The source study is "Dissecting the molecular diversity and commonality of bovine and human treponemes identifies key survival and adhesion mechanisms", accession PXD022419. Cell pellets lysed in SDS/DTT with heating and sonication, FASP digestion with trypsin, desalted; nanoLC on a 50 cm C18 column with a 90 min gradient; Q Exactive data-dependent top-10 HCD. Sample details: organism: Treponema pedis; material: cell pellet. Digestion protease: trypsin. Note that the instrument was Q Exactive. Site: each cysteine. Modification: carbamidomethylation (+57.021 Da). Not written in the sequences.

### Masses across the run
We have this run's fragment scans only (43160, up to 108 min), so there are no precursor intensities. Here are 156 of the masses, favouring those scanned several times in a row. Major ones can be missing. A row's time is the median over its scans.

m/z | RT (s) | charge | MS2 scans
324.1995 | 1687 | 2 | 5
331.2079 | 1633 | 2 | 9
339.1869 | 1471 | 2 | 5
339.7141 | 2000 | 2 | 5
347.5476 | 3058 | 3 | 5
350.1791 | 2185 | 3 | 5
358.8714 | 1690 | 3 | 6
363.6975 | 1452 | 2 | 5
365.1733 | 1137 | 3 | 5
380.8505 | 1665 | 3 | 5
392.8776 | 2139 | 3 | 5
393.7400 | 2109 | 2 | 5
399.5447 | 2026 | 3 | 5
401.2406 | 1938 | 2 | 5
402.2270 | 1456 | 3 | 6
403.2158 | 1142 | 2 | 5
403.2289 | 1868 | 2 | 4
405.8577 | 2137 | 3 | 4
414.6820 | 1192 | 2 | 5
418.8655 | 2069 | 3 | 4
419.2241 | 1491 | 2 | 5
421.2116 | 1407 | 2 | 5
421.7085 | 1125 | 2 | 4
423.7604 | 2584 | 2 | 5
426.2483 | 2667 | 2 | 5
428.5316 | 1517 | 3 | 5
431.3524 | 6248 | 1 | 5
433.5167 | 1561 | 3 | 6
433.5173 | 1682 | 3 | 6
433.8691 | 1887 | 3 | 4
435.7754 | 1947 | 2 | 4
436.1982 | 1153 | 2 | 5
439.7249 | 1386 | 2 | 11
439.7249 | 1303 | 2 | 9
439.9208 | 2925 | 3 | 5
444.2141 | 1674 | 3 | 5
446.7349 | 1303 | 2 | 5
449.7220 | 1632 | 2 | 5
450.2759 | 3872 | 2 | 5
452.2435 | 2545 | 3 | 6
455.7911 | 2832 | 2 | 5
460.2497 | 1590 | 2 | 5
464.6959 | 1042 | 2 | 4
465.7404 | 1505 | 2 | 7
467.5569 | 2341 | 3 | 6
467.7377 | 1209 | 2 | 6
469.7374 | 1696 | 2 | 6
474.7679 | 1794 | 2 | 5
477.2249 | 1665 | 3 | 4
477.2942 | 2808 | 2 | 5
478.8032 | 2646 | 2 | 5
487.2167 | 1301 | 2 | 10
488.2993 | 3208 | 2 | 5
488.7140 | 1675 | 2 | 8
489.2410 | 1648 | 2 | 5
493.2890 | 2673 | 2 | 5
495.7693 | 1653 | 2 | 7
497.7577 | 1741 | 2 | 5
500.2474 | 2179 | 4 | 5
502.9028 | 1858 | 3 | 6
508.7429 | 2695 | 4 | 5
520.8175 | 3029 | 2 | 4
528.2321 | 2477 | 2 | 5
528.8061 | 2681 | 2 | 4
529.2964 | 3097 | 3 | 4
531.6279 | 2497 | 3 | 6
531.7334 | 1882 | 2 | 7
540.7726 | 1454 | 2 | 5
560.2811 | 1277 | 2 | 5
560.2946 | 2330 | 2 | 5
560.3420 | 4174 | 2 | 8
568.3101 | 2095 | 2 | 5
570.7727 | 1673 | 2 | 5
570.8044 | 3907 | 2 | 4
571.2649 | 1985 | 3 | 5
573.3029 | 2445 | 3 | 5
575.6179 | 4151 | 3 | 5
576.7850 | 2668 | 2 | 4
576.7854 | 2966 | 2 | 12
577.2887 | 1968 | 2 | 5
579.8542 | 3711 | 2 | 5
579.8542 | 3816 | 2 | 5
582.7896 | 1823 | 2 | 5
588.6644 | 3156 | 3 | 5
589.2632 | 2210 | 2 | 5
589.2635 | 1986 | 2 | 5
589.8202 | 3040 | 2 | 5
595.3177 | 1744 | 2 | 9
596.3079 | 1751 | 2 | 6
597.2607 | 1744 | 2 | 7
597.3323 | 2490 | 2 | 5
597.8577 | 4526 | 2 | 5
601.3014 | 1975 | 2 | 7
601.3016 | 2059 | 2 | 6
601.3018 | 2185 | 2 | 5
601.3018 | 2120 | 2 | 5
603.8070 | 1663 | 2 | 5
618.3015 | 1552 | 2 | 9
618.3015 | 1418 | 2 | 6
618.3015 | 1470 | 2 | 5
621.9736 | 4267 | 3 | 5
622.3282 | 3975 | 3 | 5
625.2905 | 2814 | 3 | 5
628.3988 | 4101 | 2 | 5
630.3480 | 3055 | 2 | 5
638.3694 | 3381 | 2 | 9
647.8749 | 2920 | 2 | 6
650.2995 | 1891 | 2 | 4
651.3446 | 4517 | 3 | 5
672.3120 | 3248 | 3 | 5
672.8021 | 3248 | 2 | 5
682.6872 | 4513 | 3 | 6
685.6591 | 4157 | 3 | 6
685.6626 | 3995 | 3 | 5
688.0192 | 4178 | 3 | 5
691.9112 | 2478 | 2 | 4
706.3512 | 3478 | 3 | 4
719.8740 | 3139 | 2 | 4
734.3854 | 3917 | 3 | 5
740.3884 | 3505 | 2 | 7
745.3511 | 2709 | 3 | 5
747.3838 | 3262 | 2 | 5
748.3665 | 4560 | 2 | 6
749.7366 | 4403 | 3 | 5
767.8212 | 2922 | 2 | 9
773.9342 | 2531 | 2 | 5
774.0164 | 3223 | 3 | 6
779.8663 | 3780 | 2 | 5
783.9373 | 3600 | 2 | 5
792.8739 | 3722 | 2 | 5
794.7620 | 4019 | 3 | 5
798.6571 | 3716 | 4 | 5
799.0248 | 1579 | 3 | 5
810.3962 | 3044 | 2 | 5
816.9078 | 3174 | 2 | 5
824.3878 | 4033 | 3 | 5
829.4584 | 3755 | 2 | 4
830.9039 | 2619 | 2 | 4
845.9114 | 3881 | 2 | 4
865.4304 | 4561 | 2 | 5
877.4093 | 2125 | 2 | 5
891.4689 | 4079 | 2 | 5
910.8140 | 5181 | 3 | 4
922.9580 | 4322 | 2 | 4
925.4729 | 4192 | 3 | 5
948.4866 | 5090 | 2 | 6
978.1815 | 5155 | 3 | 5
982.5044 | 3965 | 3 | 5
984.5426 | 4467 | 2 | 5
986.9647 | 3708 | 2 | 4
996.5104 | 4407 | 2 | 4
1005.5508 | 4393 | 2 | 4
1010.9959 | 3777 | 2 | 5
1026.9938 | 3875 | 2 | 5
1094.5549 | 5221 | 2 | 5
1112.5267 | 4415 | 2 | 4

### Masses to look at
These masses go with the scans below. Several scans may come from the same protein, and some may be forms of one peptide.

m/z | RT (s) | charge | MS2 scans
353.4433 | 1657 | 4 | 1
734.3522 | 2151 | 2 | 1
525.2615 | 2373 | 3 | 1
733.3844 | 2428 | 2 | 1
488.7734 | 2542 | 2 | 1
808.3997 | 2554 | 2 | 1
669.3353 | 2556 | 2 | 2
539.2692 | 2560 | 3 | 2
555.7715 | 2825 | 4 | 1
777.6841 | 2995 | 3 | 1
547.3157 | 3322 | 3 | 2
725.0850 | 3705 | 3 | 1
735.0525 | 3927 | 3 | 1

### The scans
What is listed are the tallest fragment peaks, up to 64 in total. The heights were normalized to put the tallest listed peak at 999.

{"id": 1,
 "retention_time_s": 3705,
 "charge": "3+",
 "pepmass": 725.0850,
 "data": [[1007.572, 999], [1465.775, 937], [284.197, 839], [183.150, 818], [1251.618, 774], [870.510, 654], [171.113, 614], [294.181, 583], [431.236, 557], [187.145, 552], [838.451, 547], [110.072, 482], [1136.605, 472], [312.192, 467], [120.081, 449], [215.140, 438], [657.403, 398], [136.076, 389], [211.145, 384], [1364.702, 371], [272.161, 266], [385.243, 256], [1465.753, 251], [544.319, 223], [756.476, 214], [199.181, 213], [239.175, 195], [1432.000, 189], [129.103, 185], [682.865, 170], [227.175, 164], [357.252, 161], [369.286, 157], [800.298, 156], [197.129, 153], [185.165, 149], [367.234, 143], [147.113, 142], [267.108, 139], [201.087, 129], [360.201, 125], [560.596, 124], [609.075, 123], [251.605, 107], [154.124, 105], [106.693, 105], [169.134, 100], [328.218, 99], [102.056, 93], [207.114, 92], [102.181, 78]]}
Fragment matches: 360.201 y3, 431.236 y4, 544.319 y5, 657.403 y6, 756.476 y7, 870.510 y8, 1007.572 y9, 1136.605 y10, 1364.702 y12, 682.865 y12++, 1465.775 y13, 838.451 y15++, 171.113 b2, 284.197 b3, 183.150 PI-CO internal, 187.145 LT-CO internal, 197.129 LT-H2O internal, 199.181 LL-CO internal, 211.145 PI internal, 215.140 LT internal, 227.175 LL internal, 267.108 EH internal, 294.181 LTP-H2O internal, 312.192 LTP internal, 385.243 GLLT internal, 102.056 immonium E, 110.072 immonium H
Call: LGLLTPITIDEHNVLIAGQR, 0.95

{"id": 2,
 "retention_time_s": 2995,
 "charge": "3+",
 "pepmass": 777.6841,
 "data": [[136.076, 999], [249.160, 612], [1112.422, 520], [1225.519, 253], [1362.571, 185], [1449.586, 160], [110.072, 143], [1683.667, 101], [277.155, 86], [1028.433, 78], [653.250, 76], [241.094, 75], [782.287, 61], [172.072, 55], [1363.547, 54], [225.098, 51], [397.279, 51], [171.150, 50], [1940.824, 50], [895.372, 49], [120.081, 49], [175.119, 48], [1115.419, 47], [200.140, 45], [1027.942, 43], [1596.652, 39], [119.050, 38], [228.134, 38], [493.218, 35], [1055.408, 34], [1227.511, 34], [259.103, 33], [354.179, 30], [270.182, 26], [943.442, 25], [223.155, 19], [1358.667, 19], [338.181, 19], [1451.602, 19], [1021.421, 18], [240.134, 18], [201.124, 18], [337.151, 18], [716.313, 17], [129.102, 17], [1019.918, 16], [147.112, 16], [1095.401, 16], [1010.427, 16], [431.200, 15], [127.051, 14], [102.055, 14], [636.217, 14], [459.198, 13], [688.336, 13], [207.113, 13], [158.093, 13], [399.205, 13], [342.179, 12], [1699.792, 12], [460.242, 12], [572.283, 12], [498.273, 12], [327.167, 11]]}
Fragment matches: 175.119 y1, 493.218 y4, 653.250 y5, 782.287 y6, 895.372 y7, 1055.408 y8, 1112.422 y9, 1225.519 y10, 1362.571 y11, 1449.586 y12, 1596.652 y13, 1940.824 y17, 1027.942 y18++, 277.155 b2, 158.093 y1-NH3, 636.217 y5-NH3, 1095.401 y9-NH3, 716.313 y12-H2O++, 431.200 b4-NH3, 249.160 a2, 172.072 NG internal, 200.140 IN-CO internal, 201.124 SL internal, 225.098 SH internal, 228.134 IN internal, 241.094 NGS-H2O internal, 259.103 NGS internal, 338.181 SHL internal, 459.198 SFSH internal, 102.055 immonium E, 110.072 immonium H, 120.081 immonium F, 136.076 immonium Y
Call: YINGSLSFSHLGCLECGTCR, 0.99

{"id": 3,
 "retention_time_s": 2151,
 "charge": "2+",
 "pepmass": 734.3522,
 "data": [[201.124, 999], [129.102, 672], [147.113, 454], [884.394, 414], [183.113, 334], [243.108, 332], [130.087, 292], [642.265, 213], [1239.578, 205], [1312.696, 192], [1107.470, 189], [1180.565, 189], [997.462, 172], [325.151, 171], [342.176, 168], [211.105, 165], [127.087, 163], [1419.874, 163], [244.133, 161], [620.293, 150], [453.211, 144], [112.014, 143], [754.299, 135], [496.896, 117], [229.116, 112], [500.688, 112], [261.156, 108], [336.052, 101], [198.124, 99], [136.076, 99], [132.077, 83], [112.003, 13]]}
Fragment matches: 147.113 y1, 261.156 y2, 642.265 y5, 884.394 y7, 997.462 y8, 1239.578 y10, 620.293 y10++, 229.116 b2, 129.102 y1-H2O, 130.087 y1-NH3, 244.133 y2-NH3, 211.105 b2-H2O, 325.151 b3-H2O, 453.211 b4-H2O, 201.124 a2, 243.108 NQ internal, 342.176 VNQ internal
Call: EVNQLIEEETNK + a sodium ion in place of a proton (+21.982 Da) (site open), 0.90

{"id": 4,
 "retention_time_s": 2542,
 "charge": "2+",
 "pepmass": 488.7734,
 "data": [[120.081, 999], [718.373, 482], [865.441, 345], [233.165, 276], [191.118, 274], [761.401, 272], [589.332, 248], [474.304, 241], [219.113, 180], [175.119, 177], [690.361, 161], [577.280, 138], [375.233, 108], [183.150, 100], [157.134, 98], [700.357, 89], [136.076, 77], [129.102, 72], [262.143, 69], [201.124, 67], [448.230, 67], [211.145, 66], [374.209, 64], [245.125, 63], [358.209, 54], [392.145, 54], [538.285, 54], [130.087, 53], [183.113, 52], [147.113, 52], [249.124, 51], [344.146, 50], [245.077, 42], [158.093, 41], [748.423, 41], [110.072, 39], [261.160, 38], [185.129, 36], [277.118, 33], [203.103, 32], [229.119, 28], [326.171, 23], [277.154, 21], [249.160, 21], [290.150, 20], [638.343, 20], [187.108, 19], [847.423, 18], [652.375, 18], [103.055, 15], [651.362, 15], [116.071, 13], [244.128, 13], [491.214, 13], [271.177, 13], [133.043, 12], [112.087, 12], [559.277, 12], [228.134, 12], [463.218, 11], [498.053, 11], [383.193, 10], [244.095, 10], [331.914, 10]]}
Fragment matches: 147.113 y1, 262.143 y2, 538.285 y4, 651.362 y5, 748.423 y6, 229.119 b2, 326.171 b3, 129.102 y1-H2O, 130.087 y1-NH3, 244.128 y2-H2O, 201.124 a2, 136.076 immonium Y
Call: IDPLYLDK, 0.90

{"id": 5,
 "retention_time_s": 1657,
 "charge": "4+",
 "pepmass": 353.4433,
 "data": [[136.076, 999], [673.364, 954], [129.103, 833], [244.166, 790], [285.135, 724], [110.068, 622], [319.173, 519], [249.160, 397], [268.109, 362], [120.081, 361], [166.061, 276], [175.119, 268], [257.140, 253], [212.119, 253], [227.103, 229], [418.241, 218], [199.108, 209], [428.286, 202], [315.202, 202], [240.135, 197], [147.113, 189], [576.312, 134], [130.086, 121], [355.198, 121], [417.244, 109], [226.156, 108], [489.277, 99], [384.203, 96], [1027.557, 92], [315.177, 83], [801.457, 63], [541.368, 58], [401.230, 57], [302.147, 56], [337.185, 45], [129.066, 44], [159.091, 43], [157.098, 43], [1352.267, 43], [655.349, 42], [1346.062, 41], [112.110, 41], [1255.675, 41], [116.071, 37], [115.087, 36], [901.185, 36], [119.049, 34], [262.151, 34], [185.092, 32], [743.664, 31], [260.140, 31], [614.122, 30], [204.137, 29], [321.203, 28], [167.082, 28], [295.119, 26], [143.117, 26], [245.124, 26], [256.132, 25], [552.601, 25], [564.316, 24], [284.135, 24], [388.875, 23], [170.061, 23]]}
Fragment matches: 175.119 y1, 262.151 y2, 319.173 y3, 418.241 y4, 489.277 y5, 576.312 y6, 673.364 y7, 337.185 y7++, 801.457 y8, 401.230 y8++, 1027.557 y10, 388.875 y11+++, 384.203 b3, 245.124 y2-NH3, 302.147 y3-NH3, 655.349 y7-H2O, 256.132 PSA internal, 355.198 PEK internal, 120.081 immonium F
Call: VFHPEKPSAVGSR, 0.99

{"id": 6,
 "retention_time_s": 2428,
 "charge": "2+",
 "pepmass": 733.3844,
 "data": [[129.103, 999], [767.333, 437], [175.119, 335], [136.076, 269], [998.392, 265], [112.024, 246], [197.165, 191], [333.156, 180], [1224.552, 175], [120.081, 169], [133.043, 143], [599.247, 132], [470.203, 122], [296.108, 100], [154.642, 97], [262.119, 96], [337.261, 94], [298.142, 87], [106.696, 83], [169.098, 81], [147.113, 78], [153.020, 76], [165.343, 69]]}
Fragment matches: 147.113 y1, 470.203 y3, 599.247 y4, 767.333 y6, 998.392 y8, 1224.552 y10, 129.103 y1-H2O, 337.261 b3-H2O, 133.043 immonium C(cam), 136.076 immonium Y
Call: KLLLACPAECYK, 0.99

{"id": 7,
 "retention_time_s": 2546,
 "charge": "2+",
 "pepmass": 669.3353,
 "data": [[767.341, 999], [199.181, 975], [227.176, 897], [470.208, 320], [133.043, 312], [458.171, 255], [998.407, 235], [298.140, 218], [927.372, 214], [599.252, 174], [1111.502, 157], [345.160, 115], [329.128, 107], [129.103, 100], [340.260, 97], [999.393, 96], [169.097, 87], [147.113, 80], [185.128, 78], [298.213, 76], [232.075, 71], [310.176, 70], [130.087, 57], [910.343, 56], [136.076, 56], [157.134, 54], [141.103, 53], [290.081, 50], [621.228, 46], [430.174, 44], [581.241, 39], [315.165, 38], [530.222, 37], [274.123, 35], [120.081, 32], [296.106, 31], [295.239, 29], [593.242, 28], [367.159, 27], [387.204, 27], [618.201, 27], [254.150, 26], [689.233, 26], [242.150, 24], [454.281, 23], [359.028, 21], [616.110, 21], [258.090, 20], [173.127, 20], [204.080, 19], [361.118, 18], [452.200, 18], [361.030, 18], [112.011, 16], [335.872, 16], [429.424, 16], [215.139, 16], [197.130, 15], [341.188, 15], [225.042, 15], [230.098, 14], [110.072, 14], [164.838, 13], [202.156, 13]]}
Relative to scan 6, this peptide measures about 128.10 Da lighter. Shared peaks include that scan's y1, y3, y4, y6 and y8.
Fragment matches: 147.113 y1, 310.176 y2, 470.208 y3, 599.252 y4, 767.341 y6, 927.372 y7, 998.407 y8, 1111.502 y9, 227.176 b2, 340.260 b3, 129.103 y1-H2O, 130.087 y1-NH3, 452.200 y3-H2O, 581.241 y4-H2O, 910.343 y7-NH3, 199.181 a2, 141.103 PA-CO internal, 157.134 LA-CO internal, 169.097 PA internal, 185.128 LA internal, 204.080 AC-CO internal, 230.098 CP-CO internal, 232.075 AC internal, 258.090 CP internal, 290.081 EC internal, 298.140 PAE internal, 298.213 LLA internal, 329.128 ACP internal, 345.160 LAC internal, 361.118 AEC internal, 458.171 CPAE internal, 133.043 immonium C(cam), 136.076 immonium Y
Call: LLLACPAECYK, 0.99

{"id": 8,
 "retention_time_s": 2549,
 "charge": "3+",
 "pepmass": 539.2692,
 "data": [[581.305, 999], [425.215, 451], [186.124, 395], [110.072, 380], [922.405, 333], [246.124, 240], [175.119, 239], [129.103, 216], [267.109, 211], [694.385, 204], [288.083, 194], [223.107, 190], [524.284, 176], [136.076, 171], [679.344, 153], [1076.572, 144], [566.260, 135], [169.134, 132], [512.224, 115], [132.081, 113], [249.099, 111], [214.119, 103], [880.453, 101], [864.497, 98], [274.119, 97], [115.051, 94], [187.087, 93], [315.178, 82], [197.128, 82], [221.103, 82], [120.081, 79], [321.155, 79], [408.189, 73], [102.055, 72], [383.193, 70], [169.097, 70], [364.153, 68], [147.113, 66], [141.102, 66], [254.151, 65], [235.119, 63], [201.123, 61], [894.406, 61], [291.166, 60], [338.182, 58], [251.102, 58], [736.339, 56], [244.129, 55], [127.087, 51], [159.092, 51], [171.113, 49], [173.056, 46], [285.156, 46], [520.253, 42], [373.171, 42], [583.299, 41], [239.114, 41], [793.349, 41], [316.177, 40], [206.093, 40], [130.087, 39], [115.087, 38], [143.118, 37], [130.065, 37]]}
Fragment matches: 175.119 y1, 338.182 y2, 425.215 y3, 524.284 y4, 581.305 y5, 694.385 y6, 880.453 y8, 1076.572 y10, 274.119 b2, 736.339 b6, 922.405 b8, 321.155 y2-NH3, 408.189 y3-NH3, 246.124 a2, 894.406 a8, 143.118 IG-CO internal, 169.134 PV-CO internal, 171.113 IG internal, 197.128 PV internal, 223.107 SY-CO internal, 235.119 HP internal, 239.114 EH-CO internal, 244.129 GVS internal, 249.099 EH-H2O internal, 251.102 SY internal, 254.151 PVG internal, 267.109 EH internal, 383.193 PVGE internal, 102.055 immonium E, 110.072 immonium H, 136.076 immonium Y, 159.092 immonium W
Call: SWEHPVGEIGVSYR, 0.99

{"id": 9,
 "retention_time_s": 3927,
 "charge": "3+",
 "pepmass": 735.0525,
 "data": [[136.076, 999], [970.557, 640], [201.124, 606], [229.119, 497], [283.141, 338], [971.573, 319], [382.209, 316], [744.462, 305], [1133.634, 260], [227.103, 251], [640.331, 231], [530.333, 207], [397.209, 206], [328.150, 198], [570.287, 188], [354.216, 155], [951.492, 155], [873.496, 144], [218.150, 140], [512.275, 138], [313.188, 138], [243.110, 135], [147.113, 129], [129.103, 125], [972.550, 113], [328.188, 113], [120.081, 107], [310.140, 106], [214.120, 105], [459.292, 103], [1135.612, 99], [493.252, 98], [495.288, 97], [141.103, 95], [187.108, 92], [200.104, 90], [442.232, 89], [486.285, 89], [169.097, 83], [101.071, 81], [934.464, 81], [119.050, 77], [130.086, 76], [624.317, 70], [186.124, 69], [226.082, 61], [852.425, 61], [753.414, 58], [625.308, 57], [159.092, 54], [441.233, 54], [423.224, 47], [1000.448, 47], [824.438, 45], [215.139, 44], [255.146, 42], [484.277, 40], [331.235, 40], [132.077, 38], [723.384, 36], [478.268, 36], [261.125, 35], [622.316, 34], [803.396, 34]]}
Fragment matches: 147.113 y1, 218.150 y2, 331.235 y3, 478.268 y4, 214.120 b3, 313.188 b4, 129.103 y1-H2O, 130.086 y1-NH3, 201.124 y2-NH3, 186.124 a3, 101.071 immonium Q, 159.092 immonium W
Call: GGVVWHTQGSGKSLTMVM[Oxidation]LAK, 0.45 or GGVVWHTQGSGKSLTM[Oxidation]VMLAK, 0.30
Positional isomers that this scan does not fully resolve.

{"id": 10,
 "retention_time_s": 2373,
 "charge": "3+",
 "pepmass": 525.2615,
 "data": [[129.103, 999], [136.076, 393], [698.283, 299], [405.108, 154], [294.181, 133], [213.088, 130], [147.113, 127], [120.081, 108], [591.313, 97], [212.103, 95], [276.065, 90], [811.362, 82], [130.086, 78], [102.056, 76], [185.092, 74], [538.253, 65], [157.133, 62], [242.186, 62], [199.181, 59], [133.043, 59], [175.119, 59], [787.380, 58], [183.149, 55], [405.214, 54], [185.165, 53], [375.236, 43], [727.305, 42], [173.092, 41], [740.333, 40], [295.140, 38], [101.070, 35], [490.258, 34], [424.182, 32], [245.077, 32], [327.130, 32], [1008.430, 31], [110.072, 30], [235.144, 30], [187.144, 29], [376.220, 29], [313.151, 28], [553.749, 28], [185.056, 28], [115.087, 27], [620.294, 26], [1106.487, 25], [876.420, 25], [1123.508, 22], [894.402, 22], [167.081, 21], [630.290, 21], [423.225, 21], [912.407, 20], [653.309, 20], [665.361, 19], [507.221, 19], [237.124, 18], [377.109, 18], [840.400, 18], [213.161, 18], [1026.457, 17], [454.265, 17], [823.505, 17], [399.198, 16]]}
Fragment matches: -
Call: none found

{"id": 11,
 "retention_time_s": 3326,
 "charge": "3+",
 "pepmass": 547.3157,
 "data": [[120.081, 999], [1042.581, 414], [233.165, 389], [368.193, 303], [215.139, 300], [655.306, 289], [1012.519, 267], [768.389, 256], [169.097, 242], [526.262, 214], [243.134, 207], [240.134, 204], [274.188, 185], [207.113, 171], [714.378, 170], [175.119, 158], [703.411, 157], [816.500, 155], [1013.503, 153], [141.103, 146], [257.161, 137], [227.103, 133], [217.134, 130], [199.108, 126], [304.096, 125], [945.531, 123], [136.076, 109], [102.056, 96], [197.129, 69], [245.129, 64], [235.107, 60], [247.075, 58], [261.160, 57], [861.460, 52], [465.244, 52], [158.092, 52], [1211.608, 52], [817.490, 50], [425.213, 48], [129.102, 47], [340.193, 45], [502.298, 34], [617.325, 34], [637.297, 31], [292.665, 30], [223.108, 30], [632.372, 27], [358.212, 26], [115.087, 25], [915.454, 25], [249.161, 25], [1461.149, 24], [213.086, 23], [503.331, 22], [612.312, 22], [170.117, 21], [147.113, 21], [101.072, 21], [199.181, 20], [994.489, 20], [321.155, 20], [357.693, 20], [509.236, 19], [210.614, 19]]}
Fragment matches: 175.119 y1, 503.331 y4, 632.372 y5, 703.411 y6, 816.500 y7, 945.531 y8, 1042.581 y9, 243.134 b2, 158.092 y1-NH3, 102.056 a1, 215.139 a2
Call: ELLEIPELAESIKR, 0.99
Apparently also in the isolation window: FIPAAQPFLETSYR (3+, m/z 547.29): 261.160 b2, 358.212 b3, 425.213 y3, 526.262 y4, 655.306 y5, 768.389 y6, 915.454 y7, 1211.608 y10

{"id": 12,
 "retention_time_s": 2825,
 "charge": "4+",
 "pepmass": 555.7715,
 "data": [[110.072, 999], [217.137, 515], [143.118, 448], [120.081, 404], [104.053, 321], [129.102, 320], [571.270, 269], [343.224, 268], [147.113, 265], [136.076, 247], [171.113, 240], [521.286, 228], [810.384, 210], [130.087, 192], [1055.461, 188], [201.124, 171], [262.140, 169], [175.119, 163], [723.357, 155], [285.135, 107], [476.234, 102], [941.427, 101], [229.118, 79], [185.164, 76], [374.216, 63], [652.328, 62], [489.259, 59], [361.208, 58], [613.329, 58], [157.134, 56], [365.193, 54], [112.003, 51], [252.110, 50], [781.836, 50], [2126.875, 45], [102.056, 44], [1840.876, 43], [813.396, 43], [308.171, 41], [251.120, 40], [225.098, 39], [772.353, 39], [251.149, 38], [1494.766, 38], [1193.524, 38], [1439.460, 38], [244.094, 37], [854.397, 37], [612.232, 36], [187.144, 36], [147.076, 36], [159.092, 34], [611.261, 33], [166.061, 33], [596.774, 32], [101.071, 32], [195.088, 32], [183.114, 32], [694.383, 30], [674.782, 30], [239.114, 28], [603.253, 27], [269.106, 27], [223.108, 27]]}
Fragment matches: 147.113 y1, 262.140 y2, 361.208 y3, 476.234 y4, 171.113 b2, 129.102 y1-H2O, 130.087 y1-NH3, 143.118 a2, 201.124 LD-CO internal, 225.098 HS internal, 229.118 LD internal, 239.114 HT internal, 251.149 HI internal, 285.135 FH internal, 102.056 immonium E, 110.072 immonium H, 120.081 immonium F
Call: LGLDIFHTDEEHSHIDVDK, 0.90
Apparently also in the isolation window: MIINHNMSAMFAQR (3+, m/z 555.27): 175.119 y1, 374.216 y3, 521.286 y4, 652.328 y5, 723.357 b6, 854.397 b7

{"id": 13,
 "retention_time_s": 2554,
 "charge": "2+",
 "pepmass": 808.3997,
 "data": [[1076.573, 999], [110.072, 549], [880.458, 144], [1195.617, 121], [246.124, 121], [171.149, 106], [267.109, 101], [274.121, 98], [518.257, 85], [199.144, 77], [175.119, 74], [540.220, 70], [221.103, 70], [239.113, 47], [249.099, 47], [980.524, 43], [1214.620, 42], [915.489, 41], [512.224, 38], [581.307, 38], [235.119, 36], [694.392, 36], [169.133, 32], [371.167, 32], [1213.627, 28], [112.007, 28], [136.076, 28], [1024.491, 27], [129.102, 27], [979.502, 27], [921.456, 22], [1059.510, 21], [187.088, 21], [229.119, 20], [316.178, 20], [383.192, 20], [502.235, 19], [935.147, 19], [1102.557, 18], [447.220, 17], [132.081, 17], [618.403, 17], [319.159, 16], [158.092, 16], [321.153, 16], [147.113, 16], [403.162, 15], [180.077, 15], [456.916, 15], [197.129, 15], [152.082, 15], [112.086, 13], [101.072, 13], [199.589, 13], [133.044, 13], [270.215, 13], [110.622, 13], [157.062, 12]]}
Same neutral mass as scan 8, at another charge and at about the same time. The peaks in common include scan 8's b2, y1, y5, y6, y8 and y10.
Fragment matches: 175.119 y1, 581.307 y5, 694.392 y6, 880.458 y8, 979.502 y9, 1076.573 y10, 1213.627 y11, 274.121 b2, 403.162 b3, 540.220 b4, 518.257 b9++, 158.092 y1-NH3, 321.153 y2-NH3, 1195.617 y11-H2O, 246.124 a2, 512.224 a4, 169.133 PV-CO internal, 197.129 PV internal, 235.119 HP internal, 239.113 EH-CO internal, 249.099 EH-H2O internal, 267.109 EH internal, 383.192 PVGE internal, 110.072 immonium H, 112.086 immonium R-NH3, 136.076 immonium Y, 1214.620 y11 13C
Call: SWEHPVGEIGVSYR, 0.99

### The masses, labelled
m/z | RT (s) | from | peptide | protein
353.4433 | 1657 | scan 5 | VFHPEKPSAVGSR | cfpA
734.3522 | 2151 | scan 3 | EVNQLIEEETNK + a sodium ion in place of a proton (+21.982 Da) (site open) | cfpA
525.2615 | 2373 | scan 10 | unknown | -
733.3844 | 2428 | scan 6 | KLLLACPAECYK | Ferredoxin like protein (S5ZU79)
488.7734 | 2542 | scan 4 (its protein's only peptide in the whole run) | IDPLYLDK | Tetratricopeptide repeat protein (A0A0B7GWD4) (rests on one peptide)
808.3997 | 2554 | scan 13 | SWEHPVGEIGVSYR | Ferredoxin like protein (S5ZU79)
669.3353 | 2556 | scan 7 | LLLACPAECYK | Ferredoxin like protein (S5ZU79)
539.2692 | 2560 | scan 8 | SWEHPVGEIGVSYR | Ferredoxin like protein (S5ZU79)
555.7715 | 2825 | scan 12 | LGLDIFHTDEEHSHIDVDK | Ferredoxin like protein (S5ZU79)
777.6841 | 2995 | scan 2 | YINGSLSFSHLGCLECGTCR | Ferredoxin like protein (S5ZU79)
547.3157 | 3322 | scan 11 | ELLEIPELAESIKR | ParB-like nuclease (S5ZYL7)
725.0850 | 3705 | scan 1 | LGLLTPITIDEHNVLIAGQR | ParB-like nuclease (S5ZYL7)
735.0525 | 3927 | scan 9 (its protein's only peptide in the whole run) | GGVVWHTQGSGKSLTMVM[Oxidation]LAK (only a guess) | Type I restriction enzyme endonuclease subunit (A0A1H9A5F7), if the peptide is right (rests on one peptide)

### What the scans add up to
- Scans 1 and 11: 2 peptides of ParB-like nuclease (TPE_0667, S5ZYL7, Treponema pedis). These scans cover residues 17-50 of its 130 residues.
- Scans 2, 6, 7, 8, 12 and 13: 5 peptides of Ferredoxin like protein (TPE_1240, S5ZU79, Treponema pedis). These scans cover residues 10-28, 38-69 and 79-92 of its 94 residues.
- Scans 3 and 5: 2 peptides of Cytoplasmic filament protein A (cfpA, Q9RR47, Treponema phagedenis). These scans cover residues 12-24 and 37-48 of its 679 residues.